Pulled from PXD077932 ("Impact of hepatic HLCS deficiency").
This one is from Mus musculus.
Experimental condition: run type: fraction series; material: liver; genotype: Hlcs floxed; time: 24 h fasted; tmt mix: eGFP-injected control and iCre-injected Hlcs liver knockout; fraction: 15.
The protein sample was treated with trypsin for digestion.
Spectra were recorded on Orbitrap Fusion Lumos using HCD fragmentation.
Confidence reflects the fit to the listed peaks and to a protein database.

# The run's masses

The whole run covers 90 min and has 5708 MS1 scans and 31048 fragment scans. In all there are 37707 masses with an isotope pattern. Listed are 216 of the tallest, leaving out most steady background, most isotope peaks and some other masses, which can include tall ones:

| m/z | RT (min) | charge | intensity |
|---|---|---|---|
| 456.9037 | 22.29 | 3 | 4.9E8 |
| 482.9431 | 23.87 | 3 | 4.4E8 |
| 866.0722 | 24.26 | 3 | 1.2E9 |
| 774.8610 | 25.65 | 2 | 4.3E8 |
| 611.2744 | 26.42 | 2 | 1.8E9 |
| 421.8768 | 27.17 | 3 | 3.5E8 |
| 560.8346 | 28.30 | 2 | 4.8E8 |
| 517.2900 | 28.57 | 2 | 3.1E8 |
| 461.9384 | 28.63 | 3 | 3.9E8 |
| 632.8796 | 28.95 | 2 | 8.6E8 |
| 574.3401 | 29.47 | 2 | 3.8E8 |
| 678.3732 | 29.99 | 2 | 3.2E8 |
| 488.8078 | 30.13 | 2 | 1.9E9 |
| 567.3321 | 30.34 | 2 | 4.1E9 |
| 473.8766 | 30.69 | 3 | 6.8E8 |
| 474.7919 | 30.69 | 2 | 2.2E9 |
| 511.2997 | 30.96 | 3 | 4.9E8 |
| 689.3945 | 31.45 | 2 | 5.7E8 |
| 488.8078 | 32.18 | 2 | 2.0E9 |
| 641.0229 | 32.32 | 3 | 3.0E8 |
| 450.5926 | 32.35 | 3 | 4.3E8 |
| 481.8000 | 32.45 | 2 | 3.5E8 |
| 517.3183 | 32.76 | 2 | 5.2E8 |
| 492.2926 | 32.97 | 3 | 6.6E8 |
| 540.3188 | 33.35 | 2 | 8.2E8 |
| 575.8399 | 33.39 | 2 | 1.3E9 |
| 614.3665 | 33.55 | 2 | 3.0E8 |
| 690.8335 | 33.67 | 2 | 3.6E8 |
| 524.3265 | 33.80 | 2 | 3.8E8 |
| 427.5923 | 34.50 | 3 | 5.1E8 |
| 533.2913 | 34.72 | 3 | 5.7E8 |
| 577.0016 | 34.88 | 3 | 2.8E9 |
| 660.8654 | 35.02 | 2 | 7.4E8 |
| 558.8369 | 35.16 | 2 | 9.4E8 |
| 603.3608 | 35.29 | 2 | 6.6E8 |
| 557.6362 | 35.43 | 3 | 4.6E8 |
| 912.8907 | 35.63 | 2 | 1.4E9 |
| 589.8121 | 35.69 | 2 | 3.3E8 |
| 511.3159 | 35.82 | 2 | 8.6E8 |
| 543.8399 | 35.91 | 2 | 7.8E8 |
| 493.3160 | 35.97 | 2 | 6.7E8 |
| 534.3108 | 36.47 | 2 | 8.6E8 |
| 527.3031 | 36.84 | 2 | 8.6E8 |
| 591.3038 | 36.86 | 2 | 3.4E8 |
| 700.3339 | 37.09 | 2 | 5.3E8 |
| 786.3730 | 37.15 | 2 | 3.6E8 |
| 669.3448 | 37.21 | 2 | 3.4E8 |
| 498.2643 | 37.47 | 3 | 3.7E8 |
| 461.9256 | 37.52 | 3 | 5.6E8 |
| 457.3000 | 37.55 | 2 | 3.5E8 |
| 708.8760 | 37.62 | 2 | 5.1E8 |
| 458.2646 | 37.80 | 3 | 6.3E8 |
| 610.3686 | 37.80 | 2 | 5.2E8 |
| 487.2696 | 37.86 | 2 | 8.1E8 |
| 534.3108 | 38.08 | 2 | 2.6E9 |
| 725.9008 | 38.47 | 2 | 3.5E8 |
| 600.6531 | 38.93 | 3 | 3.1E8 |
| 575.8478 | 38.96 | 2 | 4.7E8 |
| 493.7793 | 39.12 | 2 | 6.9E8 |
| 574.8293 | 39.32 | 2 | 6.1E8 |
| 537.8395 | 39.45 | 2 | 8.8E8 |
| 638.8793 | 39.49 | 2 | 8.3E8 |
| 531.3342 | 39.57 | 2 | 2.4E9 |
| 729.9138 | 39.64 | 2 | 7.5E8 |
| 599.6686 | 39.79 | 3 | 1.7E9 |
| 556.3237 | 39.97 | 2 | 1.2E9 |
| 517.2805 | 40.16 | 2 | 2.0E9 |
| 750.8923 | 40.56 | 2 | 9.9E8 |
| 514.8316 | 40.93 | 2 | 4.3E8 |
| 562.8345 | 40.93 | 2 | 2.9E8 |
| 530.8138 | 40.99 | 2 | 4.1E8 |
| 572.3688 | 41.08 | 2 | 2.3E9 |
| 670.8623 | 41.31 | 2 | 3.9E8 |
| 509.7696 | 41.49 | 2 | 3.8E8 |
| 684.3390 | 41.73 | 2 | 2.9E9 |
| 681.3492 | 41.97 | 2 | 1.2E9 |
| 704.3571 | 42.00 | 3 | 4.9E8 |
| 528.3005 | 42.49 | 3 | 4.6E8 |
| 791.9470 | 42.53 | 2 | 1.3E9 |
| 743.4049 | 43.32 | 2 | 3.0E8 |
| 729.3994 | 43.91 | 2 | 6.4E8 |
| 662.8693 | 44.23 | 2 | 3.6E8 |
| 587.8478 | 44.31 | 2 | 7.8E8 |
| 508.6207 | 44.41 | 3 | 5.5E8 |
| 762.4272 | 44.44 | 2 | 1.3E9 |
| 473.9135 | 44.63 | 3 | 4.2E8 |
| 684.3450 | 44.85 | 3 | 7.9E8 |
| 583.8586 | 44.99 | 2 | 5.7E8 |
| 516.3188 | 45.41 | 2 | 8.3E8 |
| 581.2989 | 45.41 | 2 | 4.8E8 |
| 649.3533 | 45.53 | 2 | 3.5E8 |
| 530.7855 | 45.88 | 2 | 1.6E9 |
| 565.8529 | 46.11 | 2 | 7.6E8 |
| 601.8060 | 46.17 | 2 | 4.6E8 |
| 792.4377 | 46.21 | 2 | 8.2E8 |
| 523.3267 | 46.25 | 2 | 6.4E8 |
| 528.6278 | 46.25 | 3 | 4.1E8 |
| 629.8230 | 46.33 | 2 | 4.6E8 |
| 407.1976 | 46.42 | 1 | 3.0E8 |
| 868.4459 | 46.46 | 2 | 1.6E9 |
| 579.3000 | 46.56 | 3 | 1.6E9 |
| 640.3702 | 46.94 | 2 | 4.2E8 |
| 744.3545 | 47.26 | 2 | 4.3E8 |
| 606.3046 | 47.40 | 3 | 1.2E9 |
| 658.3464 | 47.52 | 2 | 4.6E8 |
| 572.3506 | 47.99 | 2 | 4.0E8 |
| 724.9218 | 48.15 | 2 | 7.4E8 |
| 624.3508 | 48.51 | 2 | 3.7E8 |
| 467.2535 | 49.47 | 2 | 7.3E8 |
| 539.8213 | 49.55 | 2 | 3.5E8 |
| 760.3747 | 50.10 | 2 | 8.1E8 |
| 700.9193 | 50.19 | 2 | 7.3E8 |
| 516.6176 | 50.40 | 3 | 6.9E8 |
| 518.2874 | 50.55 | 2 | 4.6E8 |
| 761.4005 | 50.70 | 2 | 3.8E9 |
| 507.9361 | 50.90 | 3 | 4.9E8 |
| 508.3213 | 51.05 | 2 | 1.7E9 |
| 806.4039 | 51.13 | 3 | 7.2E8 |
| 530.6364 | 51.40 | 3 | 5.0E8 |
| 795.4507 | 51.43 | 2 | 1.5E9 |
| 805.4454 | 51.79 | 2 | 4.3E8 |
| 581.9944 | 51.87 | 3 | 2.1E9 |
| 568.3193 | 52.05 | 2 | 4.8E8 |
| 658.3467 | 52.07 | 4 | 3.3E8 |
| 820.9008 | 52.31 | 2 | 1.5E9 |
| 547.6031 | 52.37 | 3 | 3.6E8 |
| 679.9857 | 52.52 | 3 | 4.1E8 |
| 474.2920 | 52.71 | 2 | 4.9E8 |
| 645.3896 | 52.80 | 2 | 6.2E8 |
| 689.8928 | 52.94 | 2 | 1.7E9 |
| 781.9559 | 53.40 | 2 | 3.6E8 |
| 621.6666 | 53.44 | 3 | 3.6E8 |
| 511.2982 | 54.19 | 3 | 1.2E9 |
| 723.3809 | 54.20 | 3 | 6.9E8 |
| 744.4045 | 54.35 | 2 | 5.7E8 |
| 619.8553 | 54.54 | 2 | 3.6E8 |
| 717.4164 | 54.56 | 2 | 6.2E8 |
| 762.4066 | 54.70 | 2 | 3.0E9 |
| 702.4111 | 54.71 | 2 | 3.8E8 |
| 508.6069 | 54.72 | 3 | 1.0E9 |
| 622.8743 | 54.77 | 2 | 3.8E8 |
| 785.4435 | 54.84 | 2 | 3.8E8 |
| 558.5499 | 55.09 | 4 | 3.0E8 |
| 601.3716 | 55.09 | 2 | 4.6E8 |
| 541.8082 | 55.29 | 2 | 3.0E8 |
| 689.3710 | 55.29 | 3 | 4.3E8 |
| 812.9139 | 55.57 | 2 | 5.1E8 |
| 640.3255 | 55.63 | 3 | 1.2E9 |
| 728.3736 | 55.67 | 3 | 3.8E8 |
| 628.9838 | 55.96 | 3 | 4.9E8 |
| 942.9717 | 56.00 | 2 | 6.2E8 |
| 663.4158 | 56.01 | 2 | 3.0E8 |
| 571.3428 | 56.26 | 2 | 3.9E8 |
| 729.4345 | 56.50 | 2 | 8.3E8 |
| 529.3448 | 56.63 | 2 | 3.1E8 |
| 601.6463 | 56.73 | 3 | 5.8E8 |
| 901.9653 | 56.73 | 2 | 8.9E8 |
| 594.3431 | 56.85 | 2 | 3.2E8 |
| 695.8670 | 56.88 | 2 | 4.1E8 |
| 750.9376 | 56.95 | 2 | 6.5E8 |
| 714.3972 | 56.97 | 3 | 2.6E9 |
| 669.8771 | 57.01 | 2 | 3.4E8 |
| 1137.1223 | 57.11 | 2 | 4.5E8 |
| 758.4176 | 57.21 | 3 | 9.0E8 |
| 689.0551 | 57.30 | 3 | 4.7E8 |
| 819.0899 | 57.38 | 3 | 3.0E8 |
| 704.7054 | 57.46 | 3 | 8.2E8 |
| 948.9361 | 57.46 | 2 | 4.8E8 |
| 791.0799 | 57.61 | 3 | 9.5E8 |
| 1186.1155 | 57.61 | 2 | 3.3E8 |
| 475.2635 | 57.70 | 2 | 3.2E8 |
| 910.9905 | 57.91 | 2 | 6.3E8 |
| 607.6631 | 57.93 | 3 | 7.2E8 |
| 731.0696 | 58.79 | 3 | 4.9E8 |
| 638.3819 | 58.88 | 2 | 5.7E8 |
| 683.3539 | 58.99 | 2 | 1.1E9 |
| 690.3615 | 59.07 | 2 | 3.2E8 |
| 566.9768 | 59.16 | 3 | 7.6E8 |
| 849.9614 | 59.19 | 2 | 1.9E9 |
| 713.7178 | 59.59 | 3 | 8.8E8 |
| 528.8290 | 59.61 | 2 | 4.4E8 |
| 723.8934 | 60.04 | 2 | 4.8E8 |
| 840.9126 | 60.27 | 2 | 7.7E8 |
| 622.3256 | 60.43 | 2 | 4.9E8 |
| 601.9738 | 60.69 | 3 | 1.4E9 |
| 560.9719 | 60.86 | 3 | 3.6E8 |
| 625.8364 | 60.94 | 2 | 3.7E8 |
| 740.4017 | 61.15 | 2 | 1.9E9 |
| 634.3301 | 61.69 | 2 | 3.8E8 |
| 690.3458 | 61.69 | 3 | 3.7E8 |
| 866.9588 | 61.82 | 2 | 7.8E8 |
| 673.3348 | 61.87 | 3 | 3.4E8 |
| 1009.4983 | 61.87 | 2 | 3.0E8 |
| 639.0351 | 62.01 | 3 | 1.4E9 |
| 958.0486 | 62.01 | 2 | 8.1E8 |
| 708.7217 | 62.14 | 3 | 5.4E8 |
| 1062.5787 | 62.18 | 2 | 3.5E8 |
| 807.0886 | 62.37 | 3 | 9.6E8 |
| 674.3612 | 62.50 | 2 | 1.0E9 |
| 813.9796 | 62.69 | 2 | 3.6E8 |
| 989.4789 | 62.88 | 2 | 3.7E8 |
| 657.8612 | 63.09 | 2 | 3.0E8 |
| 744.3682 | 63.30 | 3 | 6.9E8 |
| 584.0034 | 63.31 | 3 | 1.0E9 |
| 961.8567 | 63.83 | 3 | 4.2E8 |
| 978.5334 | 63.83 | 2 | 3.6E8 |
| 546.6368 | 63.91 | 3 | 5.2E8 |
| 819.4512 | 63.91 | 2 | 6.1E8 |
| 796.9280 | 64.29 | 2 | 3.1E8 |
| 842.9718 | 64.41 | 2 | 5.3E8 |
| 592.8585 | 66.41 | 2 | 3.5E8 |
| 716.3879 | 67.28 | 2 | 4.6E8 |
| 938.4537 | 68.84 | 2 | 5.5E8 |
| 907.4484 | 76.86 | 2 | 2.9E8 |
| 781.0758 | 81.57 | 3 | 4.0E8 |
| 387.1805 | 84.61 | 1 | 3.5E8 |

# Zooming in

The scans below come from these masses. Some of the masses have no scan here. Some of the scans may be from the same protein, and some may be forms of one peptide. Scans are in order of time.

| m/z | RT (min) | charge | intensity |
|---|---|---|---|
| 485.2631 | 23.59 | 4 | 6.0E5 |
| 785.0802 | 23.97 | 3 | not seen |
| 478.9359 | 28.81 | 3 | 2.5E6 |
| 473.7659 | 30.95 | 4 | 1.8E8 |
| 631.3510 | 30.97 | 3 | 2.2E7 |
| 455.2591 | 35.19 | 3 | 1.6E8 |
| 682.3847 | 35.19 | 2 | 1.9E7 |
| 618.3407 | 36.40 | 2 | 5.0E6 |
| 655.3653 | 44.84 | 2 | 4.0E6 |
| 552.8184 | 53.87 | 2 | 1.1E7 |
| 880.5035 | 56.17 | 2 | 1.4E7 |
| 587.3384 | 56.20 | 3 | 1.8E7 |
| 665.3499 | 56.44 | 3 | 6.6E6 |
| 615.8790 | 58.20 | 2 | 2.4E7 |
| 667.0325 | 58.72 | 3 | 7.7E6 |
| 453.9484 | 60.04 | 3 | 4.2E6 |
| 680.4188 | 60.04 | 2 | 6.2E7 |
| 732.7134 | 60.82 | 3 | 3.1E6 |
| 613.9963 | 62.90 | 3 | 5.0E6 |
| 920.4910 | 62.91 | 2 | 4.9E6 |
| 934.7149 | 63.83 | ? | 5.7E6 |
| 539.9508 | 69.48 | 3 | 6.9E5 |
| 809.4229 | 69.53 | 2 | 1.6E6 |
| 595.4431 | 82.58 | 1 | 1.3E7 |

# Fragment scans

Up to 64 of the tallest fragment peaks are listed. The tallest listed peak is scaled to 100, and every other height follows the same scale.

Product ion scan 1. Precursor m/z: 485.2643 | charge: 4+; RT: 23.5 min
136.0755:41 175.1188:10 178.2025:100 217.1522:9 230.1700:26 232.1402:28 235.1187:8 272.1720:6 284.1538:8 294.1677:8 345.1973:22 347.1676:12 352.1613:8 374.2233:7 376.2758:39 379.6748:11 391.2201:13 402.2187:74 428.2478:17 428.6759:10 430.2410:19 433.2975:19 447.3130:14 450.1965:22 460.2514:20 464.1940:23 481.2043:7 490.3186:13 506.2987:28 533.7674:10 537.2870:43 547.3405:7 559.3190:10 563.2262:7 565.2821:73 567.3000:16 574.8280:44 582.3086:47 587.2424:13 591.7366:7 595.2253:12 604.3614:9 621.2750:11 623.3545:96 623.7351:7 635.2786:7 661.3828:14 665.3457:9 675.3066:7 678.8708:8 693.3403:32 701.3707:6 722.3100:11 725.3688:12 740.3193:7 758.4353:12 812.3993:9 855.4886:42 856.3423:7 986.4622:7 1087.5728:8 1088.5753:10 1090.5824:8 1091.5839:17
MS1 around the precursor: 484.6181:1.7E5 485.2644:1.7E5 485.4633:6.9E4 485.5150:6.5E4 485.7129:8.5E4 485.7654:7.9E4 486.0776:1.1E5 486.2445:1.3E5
Matched peaks:
mz,ion
376.2758,y1
433.2975,y2
217.1522,y2^2
490.3186,y3
547.3405,y4
604.3614,y5
661.3828,y6
758.4353,y7
855.4886,y8
428.2478,y8^2
506.2987,y9^2
574.8280,y10^2
623.3545,y11^2
345.1973,b1
402.2187,b2
565.2821,b3
693.3403,b4
294.1677,y5-NH3^2
678.8708,y12-NH3^2
533.7674,b7-NH3^2
374.2233,a2
537.2870,a3
665.3457,a4
235.1187,internal PH
391.2201,internal PHR
136.0755,Y immonium
230.1700,intact tag
Plausible peptides: {"[+229.1629]-N[+0.9840]GYQPHRPPGGGGGK[+229.1629]": "very high"}

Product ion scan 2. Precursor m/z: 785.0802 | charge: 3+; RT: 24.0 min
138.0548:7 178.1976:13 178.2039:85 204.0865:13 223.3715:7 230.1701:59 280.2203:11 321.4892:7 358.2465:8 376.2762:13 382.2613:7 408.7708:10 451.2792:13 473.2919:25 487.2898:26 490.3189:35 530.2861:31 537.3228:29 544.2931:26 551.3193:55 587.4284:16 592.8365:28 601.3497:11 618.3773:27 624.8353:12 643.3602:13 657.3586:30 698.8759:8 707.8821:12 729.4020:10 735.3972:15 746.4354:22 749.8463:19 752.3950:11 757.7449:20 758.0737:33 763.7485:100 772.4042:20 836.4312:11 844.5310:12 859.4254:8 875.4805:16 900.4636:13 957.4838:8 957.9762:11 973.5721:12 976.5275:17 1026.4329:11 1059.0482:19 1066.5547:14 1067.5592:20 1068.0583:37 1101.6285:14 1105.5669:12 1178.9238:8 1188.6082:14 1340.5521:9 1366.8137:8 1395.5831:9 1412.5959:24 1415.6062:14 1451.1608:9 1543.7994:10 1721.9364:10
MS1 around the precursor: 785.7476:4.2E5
Matched peaks:
mz,ion
376.2762,y1
490.3189,y2
618.3773,y3
746.4354,y4
875.4805,y5
976.5275,y6
1105.5669,y7
587.4284,b1
358.2465,b2^2
844.5310,b3
973.5721,b4
487.2898,b4^2
1101.6285,b5
551.3193,b5^2
624.8353,b6^2
473.2919,y2-NH3
601.3497,y3-NH3
1188.6082,y8-CH4SO
1543.7994,b9-CH4SO
859.4254,b10-H2O^2
763.7485,precursor-CH4SO^3
230.1701,intact tag
Plausible peptides: {"[+229.1629]-K[+229.1629]QEEQM[+15.9949]ETEQQNK[+229.1629]": "very high"}

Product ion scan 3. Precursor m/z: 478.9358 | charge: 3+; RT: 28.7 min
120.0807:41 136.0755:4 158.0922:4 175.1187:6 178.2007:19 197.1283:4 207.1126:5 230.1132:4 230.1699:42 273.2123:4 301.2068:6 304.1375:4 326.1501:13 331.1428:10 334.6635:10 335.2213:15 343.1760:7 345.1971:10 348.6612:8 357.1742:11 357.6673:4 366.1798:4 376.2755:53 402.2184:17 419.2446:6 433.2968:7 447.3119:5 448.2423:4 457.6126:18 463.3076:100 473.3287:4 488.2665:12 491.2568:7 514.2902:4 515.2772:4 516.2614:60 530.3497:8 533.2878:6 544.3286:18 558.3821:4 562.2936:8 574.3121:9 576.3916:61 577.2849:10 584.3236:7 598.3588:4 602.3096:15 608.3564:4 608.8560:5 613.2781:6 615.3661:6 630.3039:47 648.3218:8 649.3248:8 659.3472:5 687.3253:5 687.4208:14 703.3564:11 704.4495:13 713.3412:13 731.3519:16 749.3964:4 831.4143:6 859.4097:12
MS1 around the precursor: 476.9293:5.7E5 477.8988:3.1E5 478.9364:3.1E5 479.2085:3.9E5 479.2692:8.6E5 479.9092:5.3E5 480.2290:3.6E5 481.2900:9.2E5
Matched peaks:
mz,ion
376.2755,y1
463.3076,y2
576.3916,y3
704.4495,y4
345.1971,b1
402.2184,b2
516.2614,b3
630.3039,b4
731.3519,b5
859.4097,b6
558.3821,y3-H2O
687.4208,y4-NH3
613.2781,b4-NH3
713.3412,b5-H2O
488.2665,a3
602.3096,a4
703.3564,a5
831.4143,a6
230.1132,internal TQ
230.1699,intact tag
Plausible peptides: {"[+229.1629]-DGNNTQLSK[+229.1629]": "very high"}

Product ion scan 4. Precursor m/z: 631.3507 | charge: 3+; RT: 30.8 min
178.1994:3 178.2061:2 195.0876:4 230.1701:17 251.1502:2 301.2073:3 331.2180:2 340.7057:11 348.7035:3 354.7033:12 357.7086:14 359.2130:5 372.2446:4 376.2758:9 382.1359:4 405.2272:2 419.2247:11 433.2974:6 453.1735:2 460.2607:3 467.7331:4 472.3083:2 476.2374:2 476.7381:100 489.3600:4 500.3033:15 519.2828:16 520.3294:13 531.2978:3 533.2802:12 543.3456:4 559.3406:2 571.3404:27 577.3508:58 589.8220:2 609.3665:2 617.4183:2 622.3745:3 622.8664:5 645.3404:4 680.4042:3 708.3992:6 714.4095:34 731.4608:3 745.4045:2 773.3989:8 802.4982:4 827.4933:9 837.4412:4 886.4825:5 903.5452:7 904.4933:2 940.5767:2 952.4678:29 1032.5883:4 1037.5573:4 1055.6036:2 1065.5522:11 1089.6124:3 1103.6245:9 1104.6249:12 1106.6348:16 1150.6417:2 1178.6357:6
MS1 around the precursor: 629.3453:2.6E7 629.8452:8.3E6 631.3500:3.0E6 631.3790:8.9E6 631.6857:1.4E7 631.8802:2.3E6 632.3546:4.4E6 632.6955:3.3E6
Matched peaks:
mz,ion
376.2758,y1
433.2974,y2
520.3294,y3
577.3508,y4
714.4095,y5
357.7086,y5^2
827.4933,y6
940.5767,y7
1055.6036,y8
301.2073,b1
372.2446,b2
500.3033,b3
571.3404,b4
708.3992,b5
354.7033,b5^2
837.4412,b6
419.2247,b6^2
952.4678,b7
476.7381,b7^2
1065.5522,b8
533.2802,b8^2
1178.6357,b9
589.8220,b9^2
559.3406,y4-H2O
348.7035,y5-H2O^2
467.7331,b7-H2O^2
472.3083,a3
543.3456,a4
680.4042,a5
1037.5573,a8
1150.6417,a9
195.0876,internal HG
251.1502,internal IH
382.1359,internal HED
453.1735,internal AHED
230.1701,intact tag
Plausible peptides: {"[+229.1629]-AAQAHEDIIHGSGK[+229.1629]": "very high"}
Another precursor seems to contribute: [+229.1629]-ETANQLK[+229.1629] (2+), giving b2 460.2607, y2 489.3600, b3 531.2978, y3 617.4183, b4 645.3404, y4 731.4608, b5 773.3989, y5 802.4982, b6 886.4825, y6 903.5452

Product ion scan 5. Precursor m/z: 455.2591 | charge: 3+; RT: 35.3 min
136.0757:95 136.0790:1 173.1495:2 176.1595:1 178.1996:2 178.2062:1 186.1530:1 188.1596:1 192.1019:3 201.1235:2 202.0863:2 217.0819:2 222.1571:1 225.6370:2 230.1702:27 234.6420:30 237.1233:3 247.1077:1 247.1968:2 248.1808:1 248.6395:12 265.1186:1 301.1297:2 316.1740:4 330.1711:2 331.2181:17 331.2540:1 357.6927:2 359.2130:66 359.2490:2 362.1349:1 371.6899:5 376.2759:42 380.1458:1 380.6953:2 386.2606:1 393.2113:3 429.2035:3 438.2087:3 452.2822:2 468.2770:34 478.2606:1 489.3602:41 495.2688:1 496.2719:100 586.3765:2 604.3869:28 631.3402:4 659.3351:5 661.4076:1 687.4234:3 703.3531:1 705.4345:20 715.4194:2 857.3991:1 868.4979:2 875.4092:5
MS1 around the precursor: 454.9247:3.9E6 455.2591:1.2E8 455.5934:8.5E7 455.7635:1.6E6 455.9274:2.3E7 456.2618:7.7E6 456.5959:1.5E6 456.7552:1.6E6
Matched peaks:
mz,ion
376.2759,y1
489.3602,y2
604.3869,y3
705.4345,y4
868.4979,y5
359.2130,b1
496.2719,b2
248.6395,b2^2
659.3351,b3
330.1711,b3^2
380.6953,b4^2
875.4092,b5
438.2087,b5^2
359.2490,y1-NH3
586.3765,y3-H2O
687.4234,y4-H2O
478.2606,b2-H2O
371.6899,b4-H2O^2
857.3991,b5-H2O
429.2035,b5-H2O^2
331.2181,a1
468.2770,a2
631.3402,a3
217.0819,internal TD
237.1233,internal YT-CO
247.1077,internal YT-H2O
265.1186,internal YT
301.1297,internal HY
362.1349,internal YTD-H2O
380.1458,internal YTD
136.0757,Y immonium
230.1702,intact tag
Plausible peptides: {"[+229.1629]-EHYTDLK[+229.1629]": "very high"}

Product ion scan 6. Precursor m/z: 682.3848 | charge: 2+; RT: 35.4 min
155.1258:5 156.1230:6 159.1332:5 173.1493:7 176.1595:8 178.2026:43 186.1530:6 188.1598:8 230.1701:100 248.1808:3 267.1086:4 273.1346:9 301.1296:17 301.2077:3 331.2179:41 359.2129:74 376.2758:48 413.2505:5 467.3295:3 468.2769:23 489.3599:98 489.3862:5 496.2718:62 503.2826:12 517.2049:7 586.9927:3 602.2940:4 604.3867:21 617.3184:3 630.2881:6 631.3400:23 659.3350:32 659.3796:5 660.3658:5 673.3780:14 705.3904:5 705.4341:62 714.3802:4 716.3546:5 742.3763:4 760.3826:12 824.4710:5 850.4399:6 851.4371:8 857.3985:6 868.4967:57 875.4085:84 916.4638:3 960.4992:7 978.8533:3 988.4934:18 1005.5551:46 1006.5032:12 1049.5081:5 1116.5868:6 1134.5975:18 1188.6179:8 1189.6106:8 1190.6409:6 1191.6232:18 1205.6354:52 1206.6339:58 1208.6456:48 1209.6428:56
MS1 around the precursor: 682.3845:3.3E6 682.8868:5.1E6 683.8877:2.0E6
Same neutral mass as scan 5, in a different charge state and at about the same time. Recurring here: that scan's b2, b3, b5, y1, y2, y3, y4 and y5.
Matched peaks:
mz,ion
376.2758,y1
489.3599,y2
604.3867,y3
705.4341,y4
868.4967,y5
1005.5551,y6
503.2826,y6^2
359.2129,b1
496.2718,b2
659.3350,b3
760.3826,b4
875.4085,b5
988.4934,b6
742.3763,b4-H2O
857.3985,b5-H2O
331.2179,a1
468.2769,a2
631.3400,a3
960.4992,a6
673.3780,precursor-H2O^2
273.1346,internal HY-CO
301.1296,internal HY
517.2049,internal HYTD
230.1701,intact tag
Plausible peptides: {"[+229.1629]-EHYTDLK[+229.1629]": "very high"}

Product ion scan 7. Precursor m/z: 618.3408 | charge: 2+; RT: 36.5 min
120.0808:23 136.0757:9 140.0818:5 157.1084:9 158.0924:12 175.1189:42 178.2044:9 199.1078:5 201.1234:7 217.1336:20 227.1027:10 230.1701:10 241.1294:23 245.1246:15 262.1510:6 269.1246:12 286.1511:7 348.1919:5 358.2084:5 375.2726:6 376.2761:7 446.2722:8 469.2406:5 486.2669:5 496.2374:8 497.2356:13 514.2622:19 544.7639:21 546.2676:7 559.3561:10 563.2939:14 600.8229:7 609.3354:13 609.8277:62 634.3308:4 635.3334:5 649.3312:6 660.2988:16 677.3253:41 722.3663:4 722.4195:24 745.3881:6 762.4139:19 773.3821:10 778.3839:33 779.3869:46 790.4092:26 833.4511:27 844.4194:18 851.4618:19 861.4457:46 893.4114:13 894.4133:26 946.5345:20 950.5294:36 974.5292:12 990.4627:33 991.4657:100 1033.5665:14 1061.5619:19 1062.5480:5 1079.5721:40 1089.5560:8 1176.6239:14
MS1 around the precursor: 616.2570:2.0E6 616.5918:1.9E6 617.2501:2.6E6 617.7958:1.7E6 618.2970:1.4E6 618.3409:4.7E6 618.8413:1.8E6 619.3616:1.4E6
Matched peaks:
mz,ion
175.1189,y1
262.1510,y2
446.2722,y4
559.3561,y5
722.4195,y6
851.4618,y7
950.5294,y8
1079.5721,y9
286.1511,b2
514.2622,b4
677.3253,b5
790.4092,b6
861.4457,b7
974.5292,b8
1061.5619,b9
157.1084,y1-H2O
158.0924,y1-NH3
245.1246,y2-NH3
358.2084,y3-NH3
833.4511,y7-H2O
1062.5480,y9-NH3
269.1246,b2-NH3
497.2356,b4-NH3
660.2988,b5-NH3
773.3821,b6-NH3
844.4194,b7-NH3
486.2669,a4
649.3312,a5
762.4139,a6
946.5345,a8
1033.5665,a9
609.3354,precursor-H2O^2
609.8277,precursor-NH3^2
201.1234,internal LS
348.1919,internal YIA
136.0757,Y immonium
Plausible peptides: {"REVEYIALSR": "very high"}

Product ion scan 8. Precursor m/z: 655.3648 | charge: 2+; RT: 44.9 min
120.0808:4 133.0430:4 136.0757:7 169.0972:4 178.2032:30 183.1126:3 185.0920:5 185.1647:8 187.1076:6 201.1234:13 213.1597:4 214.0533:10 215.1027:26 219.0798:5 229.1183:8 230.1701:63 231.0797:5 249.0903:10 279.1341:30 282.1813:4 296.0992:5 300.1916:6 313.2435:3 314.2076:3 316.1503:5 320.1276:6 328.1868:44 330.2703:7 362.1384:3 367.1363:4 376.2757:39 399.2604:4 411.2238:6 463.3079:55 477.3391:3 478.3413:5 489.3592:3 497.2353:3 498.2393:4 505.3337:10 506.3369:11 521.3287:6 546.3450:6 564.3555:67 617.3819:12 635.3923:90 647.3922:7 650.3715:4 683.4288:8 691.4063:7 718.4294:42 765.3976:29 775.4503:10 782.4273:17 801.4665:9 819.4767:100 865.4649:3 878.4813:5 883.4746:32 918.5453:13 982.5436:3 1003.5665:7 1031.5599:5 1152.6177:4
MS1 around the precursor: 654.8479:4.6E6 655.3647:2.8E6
Matched peaks:
mz,ion
376.2757,y1
463.3079,y2
564.3555,y3
635.3923,y4
782.4273,y5
883.4746,y6
982.5436,y7
215.1027,b2
328.1868,b3
546.3450,y3-H2O
617.3819,y4-H2O
718.4294,y5-CH4SO
765.3976,y5-NH3
819.4767,y6-CH4SO
865.4649,y6-H2O
918.5453,y7-CH4SO
187.1076,a2
300.1916,a3
183.1126,internal VT-H2O
185.1647,internal LV-CO
201.1234,internal VT
213.1597,internal LV
219.0798,internal M[+15.9949]A
229.1183,internal DL
231.0797,internal TM[+15.9949]-H2O
249.0903,internal TM[+15.9949]
314.2076,internal LVT
320.1276,internal TM[+15.9949]A
230.1701,intact tag
Plausible peptides: {"VDLVTM[+15.9949]ATSK[+229.1629]": "very high"}

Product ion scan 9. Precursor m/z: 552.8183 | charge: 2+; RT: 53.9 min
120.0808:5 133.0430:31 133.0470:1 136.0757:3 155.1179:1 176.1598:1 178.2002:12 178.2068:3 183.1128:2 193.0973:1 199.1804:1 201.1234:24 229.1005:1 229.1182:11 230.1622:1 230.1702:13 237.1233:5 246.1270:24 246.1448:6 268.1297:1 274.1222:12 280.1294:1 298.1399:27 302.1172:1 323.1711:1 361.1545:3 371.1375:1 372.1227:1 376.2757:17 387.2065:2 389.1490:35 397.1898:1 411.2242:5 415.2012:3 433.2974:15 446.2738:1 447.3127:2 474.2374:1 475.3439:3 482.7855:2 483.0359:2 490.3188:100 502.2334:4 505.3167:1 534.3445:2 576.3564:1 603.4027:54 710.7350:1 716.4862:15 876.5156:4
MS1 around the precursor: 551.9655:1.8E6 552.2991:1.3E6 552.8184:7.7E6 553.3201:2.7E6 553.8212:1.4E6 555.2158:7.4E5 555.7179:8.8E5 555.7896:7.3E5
Matched peaks:
mz,ion
376.2757,y1
433.2974,y2
490.3188,y3
603.4027,y4
716.4862,y5
876.5156,y6
229.1182,b2
389.1490,b3
502.2334,b4
371.1375,b3-H2O
201.1234,a2
361.1545,a3
474.2374,a4
246.1270,internal IC[+57.0215]-CO
274.1222,internal IC[+57.0215]
387.2065,internal IC[+57.0215]L
133.0430,C(cam) immonium
230.1702,intact tag
Plausible peptides: {"DIC[+57.0215]LIGGK[+229.1629]": "very high"}

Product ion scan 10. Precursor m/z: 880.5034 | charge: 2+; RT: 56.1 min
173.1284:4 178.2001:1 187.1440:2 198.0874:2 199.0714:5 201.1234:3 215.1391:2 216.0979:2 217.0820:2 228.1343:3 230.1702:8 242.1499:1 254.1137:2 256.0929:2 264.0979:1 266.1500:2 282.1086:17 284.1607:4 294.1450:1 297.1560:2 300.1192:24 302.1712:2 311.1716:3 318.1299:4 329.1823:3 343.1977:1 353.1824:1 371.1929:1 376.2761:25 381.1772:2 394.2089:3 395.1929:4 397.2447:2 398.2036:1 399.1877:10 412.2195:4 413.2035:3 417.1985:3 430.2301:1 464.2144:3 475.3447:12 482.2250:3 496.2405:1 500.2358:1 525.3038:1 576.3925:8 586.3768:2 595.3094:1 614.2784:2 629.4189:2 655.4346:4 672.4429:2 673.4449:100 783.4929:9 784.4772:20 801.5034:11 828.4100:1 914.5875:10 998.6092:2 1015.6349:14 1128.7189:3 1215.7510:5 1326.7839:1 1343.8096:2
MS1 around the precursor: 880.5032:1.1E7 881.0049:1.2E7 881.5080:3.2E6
Matched peaks:
mz,ion
376.2761,y1
475.3447,y2
576.3925,y3
673.4449,y4
801.5034,y5
914.5875,y6
1015.6349,y7
1128.7189,y8
1215.7510,y9
1343.8096,y10
217.0820,b2
318.1299,b3
417.1985,b4
655.4346,y4-H2O
783.4929,y5-H2O
784.4772,y5-NH3
998.6092,y7-NH3
1326.7839,y10-NH3
199.0714,b2-H2O
300.1192,b3-H2O
399.1877,b4-H2O
614.2784,b6-H2O
828.4100,b8-H2O
173.1284,internal TV-CO
187.1440,internal LT-CO
198.0874,internal QS-H2O
201.1234,internal TV
215.1391,internal LT
216.0979,internal QS
228.1343,internal VQ
242.1499,internal LQ
284.1607,internal TTV-H2O
302.1712,internal TTV
311.1716,internal TVQ-H2O
329.1823,internal TVQ
343.1977,internal TLQ
430.2301,internal TTVQ
230.1702,intact tag
Plausible peptides: {"DTTVQSLTLQPTVK[+229.1629]": "very high"}

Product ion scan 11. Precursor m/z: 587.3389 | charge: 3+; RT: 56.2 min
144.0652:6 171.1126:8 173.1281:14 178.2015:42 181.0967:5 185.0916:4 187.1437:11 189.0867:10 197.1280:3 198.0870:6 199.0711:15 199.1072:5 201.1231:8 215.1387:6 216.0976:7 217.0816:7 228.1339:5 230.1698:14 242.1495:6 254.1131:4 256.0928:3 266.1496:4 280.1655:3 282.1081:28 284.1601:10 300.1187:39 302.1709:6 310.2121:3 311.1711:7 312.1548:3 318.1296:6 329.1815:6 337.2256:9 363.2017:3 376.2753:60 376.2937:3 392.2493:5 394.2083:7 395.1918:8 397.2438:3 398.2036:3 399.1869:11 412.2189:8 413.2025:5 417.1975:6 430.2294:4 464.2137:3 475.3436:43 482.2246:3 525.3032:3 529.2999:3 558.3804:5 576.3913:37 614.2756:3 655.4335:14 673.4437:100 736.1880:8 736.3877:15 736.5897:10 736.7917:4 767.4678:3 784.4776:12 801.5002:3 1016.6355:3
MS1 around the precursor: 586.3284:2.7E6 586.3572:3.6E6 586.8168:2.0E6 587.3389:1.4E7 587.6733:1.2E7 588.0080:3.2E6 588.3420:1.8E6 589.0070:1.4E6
The same neutral mass as scan 10, in a different charge state and at about the same time. The peaks in common include that scan's b2, b3, b4, y1, y2, y3, y4 and y5.
Matched peaks:
mz,ion
376.2753,y1
475.3436,y2
576.3913,y3
673.4437,y4
337.2256,y4^2
801.5002,y5
217.0816,b2
318.1296,b3
417.1975,b4
558.3804,y3-H2O
655.4335,y4-H2O
784.4776,y5-NH3
392.2493,y5-H2O^2
199.0711,b2-H2O
300.1187,b3-H2O
399.1869,b4-H2O
614.2756,b6-H2O
189.0867,a2
171.1126,internal PT-CO
173.1281,internal TV-CO
181.0967,internal PT-H2O
187.1437,internal LT-CO
197.1280,internal LT-H2O
198.0870,internal QS-H2O
199.1072,internal PT
201.1231,internal TV
215.1387,internal LT
216.0976,internal QS
228.1339,internal VQ
242.1495,internal LQ
284.1601,internal TTV-H2O
302.1709,internal TTV
311.1711,internal TVQ-H2O
329.1815,internal TVQ
430.2294,internal TTVQ
230.1698,intact tag
Plausible peptides: {"DTTVQSLTLQPTVK[+229.1629]": "very high"}

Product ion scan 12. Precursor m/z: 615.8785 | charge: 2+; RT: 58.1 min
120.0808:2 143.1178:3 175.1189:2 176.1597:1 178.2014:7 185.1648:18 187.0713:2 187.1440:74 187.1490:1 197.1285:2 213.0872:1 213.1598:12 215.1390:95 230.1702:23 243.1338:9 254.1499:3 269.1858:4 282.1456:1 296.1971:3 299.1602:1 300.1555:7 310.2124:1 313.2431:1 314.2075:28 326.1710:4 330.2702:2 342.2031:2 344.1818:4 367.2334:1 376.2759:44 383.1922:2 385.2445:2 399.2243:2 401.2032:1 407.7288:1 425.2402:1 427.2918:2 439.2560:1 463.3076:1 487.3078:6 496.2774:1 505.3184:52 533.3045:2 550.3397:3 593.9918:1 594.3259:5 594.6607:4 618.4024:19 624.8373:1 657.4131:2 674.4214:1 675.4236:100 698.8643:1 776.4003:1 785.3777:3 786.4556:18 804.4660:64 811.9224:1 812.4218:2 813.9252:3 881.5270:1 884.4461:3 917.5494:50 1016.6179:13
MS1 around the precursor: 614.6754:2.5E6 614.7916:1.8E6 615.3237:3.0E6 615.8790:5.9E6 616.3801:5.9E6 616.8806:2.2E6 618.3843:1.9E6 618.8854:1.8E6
Matched peaks:
mz,ion
376.2759,y1
505.3184,y2
618.4024,y3
675.4236,y4
804.4660,y5
917.5494,y6
1016.6179,y7
215.1390,b2
314.2075,b3
427.2918,b4
487.3078,y2-H2O
657.4131,y4-H2O
786.4556,y5-H2O
197.1285,b2-H2O
296.1971,b3-H2O
187.1440,a2
185.1648,internal LV-CO
187.0713,internal EG
213.1598,internal LV
243.1338,internal LE
282.1456,internal LEG-H2O
300.1555,internal LEG
342.2031,internal VLE
399.2243,internal VLEG
230.1702,intact tag
Plausible peptides: {"TLVLEGLEK[+229.1629]": "very high"}

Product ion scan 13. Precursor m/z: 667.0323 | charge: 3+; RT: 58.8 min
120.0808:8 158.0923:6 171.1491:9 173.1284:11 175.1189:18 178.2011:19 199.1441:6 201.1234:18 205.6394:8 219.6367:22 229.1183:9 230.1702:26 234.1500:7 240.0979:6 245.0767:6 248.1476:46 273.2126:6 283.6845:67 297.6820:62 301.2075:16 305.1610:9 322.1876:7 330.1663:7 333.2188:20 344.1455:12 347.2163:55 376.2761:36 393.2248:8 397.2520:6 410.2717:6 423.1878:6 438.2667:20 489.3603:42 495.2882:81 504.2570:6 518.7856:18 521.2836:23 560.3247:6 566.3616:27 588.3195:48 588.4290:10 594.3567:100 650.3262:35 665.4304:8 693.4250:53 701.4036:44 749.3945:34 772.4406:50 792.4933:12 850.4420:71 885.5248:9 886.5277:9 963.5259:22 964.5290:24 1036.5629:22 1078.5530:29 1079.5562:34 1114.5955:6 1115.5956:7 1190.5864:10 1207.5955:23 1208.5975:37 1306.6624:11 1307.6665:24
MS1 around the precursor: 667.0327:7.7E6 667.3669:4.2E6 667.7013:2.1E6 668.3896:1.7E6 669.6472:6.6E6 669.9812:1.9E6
Matched peaks:
mz,ion
175.1189,y1
322.1876,y2
393.2248,y3
521.2836,y4
650.3262,y5
749.3945,y6
850.4420,y7
963.5259,y8
1078.5530,y9
1207.5955,y10
1306.6624,y11
301.2075,b1
438.2667,b2
219.6367,b2^2
495.2882,b3
248.1476,b3^2
594.3567,b4
297.6820,b4^2
693.4250,b5
347.2163,b5^2
792.4933,b6
1036.5629,b8
518.7856,b8^2
158.0923,y1-NH3
305.1610,y2-NH3
504.2570,y4-NH3
273.2126,a1
410.2717,a2
566.3616,a4
665.4304,a5
171.1491,internal VV-CO
173.1284,internal TV-CO
199.1441,internal VV
201.1234,internal TV
229.1183,internal VE
245.0767,internal ED
330.1663,internal DIT
344.1455,internal VED
120.0808,F immonium
230.1702,intact tag
964.5290,y8 M+1
1079.5562,y9 M+1
Plausible peptides: {"[+229.1629]-AHGVVVEDITVEQAFR": "very high"}

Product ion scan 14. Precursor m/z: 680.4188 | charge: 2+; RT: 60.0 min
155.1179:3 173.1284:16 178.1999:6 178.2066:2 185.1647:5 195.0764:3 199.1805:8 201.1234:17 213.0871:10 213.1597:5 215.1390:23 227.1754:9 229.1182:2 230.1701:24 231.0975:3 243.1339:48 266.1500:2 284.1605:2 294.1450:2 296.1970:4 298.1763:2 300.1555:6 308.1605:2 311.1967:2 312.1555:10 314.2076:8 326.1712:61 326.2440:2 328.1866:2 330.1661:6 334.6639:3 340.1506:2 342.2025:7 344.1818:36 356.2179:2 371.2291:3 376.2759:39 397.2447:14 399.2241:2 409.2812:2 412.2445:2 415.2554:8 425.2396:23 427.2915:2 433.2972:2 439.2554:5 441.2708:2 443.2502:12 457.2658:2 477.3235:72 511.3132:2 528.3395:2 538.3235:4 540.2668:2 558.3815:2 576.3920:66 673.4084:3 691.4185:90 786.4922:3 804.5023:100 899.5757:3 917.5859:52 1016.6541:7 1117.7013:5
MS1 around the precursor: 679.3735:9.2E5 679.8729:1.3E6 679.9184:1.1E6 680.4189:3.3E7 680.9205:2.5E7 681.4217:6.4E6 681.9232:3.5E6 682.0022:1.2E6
Matched peaks:
mz,ion
376.2759,y1
477.3235,y2
576.3920,y3
691.4185,y4
804.5023,y5
917.5859,y6
1016.6541,y7
1117.7013,y8
243.1339,b2
344.1818,b3
443.2502,b4
558.3815,y3-H2O
673.4084,y4-H2O
786.4922,y5-H2O
899.5757,y6-H2O
326.1712,b3-H2O
425.2396,b4-H2O
538.3235,b5-H2O
215.1390,a2
415.2554,a4
173.1284,internal TV-CO
185.1647,internal VI-CO
199.1805,internal IL-CO
201.1234,internal TV
213.0871,internal ET-H2O
213.1597,internal VI
227.1754,internal IL
229.1182,internal LD
231.0975,internal ET
296.1970,internal TVI-H2O
312.1555,internal ETV-H2O
314.2076,internal TVI
326.2440,internal VIL
328.1866,internal LDV
330.1661,internal ETV
342.2025,internal ILD
427.2915,internal TVIL
441.2708,internal VILD
230.1701,intact tag
Plausible peptides: {"LETVILDVTK[+229.1629]": "very high"}

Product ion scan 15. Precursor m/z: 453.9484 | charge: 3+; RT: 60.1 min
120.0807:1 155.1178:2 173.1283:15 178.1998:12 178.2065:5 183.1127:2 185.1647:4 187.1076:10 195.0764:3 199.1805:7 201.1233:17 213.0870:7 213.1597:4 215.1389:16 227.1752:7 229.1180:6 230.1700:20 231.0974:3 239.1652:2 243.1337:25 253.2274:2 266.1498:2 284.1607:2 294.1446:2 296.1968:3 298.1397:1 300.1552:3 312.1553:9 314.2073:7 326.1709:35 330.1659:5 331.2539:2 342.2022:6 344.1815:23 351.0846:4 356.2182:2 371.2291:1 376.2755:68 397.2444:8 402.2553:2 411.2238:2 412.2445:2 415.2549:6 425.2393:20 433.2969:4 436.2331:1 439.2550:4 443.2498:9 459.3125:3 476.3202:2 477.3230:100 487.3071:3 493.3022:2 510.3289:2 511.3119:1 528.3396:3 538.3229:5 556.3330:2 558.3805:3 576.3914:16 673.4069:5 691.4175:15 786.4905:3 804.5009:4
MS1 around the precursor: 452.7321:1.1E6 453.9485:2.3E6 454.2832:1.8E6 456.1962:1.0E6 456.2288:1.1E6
Same neutral mass as scan 14, at another charge and at about the same time. Shared peaks include scan 14's b2, b3, b4, y1, y2, y3, y4 and y5.
Matched peaks:
mz,ion
376.2755,y1
477.3230,y2
239.1652,y2^2
576.3914,y3
691.4175,y4
804.5009,y5
243.1337,b2
344.1815,b3
443.2498,b4
556.3330,b5
459.3125,y2-H2O
558.3805,y3-H2O
673.4069,y4-H2O
786.4905,y5-H2O
326.1709,b3-H2O
425.2393,b4-H2O
538.3229,b5-H2O
215.1389,a2
415.2549,a4
528.3396,a5
173.1283,internal TV-CO
183.1127,internal TV-H2O
185.1647,internal VI-CO
199.1805,internal IL-CO
201.1233,internal TV
213.0870,internal ET-H2O
213.1597,internal VI
227.1752,internal IL
229.1180,internal LD
231.0974,internal ET
296.1968,internal TVI-H2O
312.1553,internal ETV-H2O
314.2073,internal TVI
330.1659,internal ETV
342.2022,internal ILD
230.1700,intact tag
Plausible peptides: {"LETVILDVTK[+229.1629]": "very high"}

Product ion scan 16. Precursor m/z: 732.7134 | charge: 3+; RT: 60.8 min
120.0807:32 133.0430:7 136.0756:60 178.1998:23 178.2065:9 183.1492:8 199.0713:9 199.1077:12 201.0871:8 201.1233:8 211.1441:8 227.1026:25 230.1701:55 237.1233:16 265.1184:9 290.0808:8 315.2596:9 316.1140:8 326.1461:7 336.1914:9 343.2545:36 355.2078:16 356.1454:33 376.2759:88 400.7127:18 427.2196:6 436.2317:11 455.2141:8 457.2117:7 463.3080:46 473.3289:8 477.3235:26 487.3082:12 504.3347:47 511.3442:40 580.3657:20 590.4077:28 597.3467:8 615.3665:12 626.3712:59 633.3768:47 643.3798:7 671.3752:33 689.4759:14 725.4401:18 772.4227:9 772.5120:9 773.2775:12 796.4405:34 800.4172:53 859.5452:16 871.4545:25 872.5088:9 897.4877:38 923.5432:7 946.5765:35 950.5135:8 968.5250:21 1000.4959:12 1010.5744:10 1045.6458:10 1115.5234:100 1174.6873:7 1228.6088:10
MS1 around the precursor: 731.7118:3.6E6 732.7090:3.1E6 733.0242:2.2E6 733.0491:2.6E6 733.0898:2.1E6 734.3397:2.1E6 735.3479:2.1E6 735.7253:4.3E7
Matched peaks:
mz,ion
376.2759,y1
504.3347,y2
633.3768,y3
796.4405,y4
897.4877,y5
968.5250,y6
343.2545,b1
511.3442,b3
671.3752,b4
800.4172,b5
871.4545,b6
1000.4959,b7
1115.5234,b8
1228.6088,b9
487.3082,y2-NH3
615.3665,y3-H2O
950.5135,y6-H2O
315.2596,a1
643.3798,a4
772.4227,a5
201.0871,internal EA
237.1233,internal TY-CO
265.1184,internal TY
290.0808,internal C[+57.0215]E
316.1140,internal AED
133.0430,C(cam) immonium
136.0756,Y immonium
230.1701,intact tag
Plausible peptides: {"[+229.1629]-LPAC[+57.0215]EAEDLATYEQK[+229.1629]": "very high"}

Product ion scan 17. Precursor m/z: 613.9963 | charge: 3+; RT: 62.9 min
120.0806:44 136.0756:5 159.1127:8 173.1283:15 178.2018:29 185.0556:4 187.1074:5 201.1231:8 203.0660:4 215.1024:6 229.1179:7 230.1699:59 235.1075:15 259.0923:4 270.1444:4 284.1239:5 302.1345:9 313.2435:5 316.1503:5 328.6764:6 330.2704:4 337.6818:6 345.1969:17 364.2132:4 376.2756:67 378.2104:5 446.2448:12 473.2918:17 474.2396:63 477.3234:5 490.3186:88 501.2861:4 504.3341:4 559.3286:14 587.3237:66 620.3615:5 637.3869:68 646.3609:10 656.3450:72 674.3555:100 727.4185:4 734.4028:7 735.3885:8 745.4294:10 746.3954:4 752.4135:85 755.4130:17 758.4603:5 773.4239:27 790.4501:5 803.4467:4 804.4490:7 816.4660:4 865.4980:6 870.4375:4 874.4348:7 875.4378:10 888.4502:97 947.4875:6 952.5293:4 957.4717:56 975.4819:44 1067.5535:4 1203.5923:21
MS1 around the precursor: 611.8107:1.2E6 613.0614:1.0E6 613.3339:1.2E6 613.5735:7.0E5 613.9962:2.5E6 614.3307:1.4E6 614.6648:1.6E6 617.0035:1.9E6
Matched peaks:
mz,ion
376.2756,y1
490.3186,y2
637.3869,y3
752.4135,y4
865.4980,y5
952.5293,y6
1067.5535,y7
345.1969,b1
474.2396,b2
587.3237,b3
674.3555,b4
773.4239,b5
888.4502,b6
975.4819,b7
1203.5923,b9
473.2918,y2-NH3
620.3615,y3-NH3
734.4028,y4-H2O
735.3885,y4-NH3
656.3450,b4-H2O
755.4130,b5-H2O
870.4375,b6-H2O
957.4717,b7-H2O
446.2448,a2
559.3286,a3
646.3609,a4
745.4294,a5
947.4875,a7
159.1127,internal SV-CO
173.1283,internal IS-CO
185.0556,internal DS-H2O
187.1074,internal SV
201.1231,internal IS
203.0660,internal DS
215.1024,internal VD
229.1179,internal LD
284.1239,internal SVD-H2O
302.1345,internal SVD
316.1503,internal DSL
120.0806,F immonium
230.1699,intact tag
Plausible peptides: {"[+229.1629]-DEISVDSLDFNK[+229.1629]": "very high"}

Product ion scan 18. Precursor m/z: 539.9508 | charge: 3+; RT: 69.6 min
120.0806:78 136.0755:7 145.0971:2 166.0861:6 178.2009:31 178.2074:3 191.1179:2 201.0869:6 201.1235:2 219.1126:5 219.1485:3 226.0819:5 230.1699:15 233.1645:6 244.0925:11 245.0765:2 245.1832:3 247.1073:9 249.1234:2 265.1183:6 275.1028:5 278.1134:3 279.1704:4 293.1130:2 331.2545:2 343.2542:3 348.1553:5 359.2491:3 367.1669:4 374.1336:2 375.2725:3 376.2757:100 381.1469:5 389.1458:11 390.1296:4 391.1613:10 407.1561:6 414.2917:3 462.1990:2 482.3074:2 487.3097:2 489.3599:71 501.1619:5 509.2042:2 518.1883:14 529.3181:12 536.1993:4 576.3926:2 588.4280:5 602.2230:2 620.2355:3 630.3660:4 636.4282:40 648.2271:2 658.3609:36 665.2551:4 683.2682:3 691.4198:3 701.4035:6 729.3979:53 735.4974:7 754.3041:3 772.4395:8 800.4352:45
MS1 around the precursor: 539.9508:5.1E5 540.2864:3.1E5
Matched peaks:
mz,ion
376.2757,y1
489.3599,y2
245.1832,y2^2
636.4282,y3
735.4974,y4
293.1130,b2
407.1561,b3
536.1993,b4
683.2682,b5
754.3041,b6
359.2491,y1-NH3
275.1028,b2-H2O
389.1458,b3-H2O
390.1296,b3-NH3
518.1883,b4-H2O
665.2551,b5-H2O
265.1183,a2
191.1179,internal FA-CO
201.0869,internal AE
219.1126,internal FA
226.0819,internal NE-H2O
244.0925,internal NE
278.1134,internal YN
348.1553,internal EFA
391.1613,internal NEF
462.1990,internal NEFA
120.0806,F immonium
136.0755,Y immonium
230.1699,intact tag
Plausible peptides: {"EYNEFAEVFLK[+229.1629]": "very high"}

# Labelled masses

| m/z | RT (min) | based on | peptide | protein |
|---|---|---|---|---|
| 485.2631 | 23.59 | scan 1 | [+229.1629]-N[+0.9840]GYQPHRPPGGGGGK[+229.1629] | Mepce |
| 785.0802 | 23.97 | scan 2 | [+229.1629]-K[+229.1629]QEEQM[+15.9949]ETEQQNK[+229.1629] | Psip1 |
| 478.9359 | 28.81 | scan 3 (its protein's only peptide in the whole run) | [+229.1629]-DGNNTQLSK[+229.1629] | S100a11 (rests on one peptide) |
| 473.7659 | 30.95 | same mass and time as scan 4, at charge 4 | [+229.1629]-AAQAHEDIIHGSGK[+229.1629] | Cryz |
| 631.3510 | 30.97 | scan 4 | [+229.1629]-AAQAHEDIIHGSGK[+229.1629] | Cryz |
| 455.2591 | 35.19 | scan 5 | [+229.1629]-EHYTDLK[+229.1629] | Nme1nme2 |
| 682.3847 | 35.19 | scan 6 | [+229.1629]-EHYTDLK[+229.1629] | Nme1nme2 |
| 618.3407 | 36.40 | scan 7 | REVEYIALSR | Vwa8 |
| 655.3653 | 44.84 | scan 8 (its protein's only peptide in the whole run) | VDLVTM[+15.9949]ATSK[+229.1629] | Nadsyn1 (rests on one peptide) |
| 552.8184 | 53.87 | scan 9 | DIC[+57.0215]LIGGK[+229.1629] | Vwa8 |
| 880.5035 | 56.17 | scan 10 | DTTVQSLTLQPTVK[+229.1629] | Vwa8 |
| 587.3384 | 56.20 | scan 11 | DTTVQSLTLQPTVK[+229.1629] | Vwa8 |
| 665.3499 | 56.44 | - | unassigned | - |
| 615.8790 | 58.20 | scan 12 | TLVLEGLEK[+229.1629] | Vwa8 |
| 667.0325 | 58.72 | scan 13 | [+229.1629]-AHGVVVEDITVEQAFR | Hdhd3 |
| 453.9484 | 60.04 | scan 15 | LETVILDVTK[+229.1629] | Rdh7 (or a close relative) |
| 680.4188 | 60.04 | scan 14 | LETVILDVTK[+229.1629] | Rdh7 (or a close relative) |
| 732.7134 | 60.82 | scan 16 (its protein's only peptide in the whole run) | [+229.1629]-LPAC[+57.0215]EAEDLATYEQK[+229.1629] | Mrps27 (rests on one peptide) |
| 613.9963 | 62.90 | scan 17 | [+229.1629]-DEISVDSLDFNK[+229.1629] | Ppp2r2a (or a close relative) |
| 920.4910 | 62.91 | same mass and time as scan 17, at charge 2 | [+229.1629]-DEISVDSLDFNK[+229.1629] | Ppp2r2a (or a close relative) |
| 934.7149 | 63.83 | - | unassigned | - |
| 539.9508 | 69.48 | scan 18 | EYNEFAEVFLK[+229.1629] | Ipo7 |
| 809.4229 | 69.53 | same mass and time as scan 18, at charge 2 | EYNEFAEVFLK[+229.1629] | Ipo7 |
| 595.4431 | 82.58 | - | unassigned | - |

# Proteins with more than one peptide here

- Scans 7, 9, 10, 11 and 12: 4 peptides of von Willebrand factor A domain-containing protein 8 (Vwa8, Q8CC88). These scans cover residues 128-137, 171-179, 441-448 and 809-822 of its 1905 residues.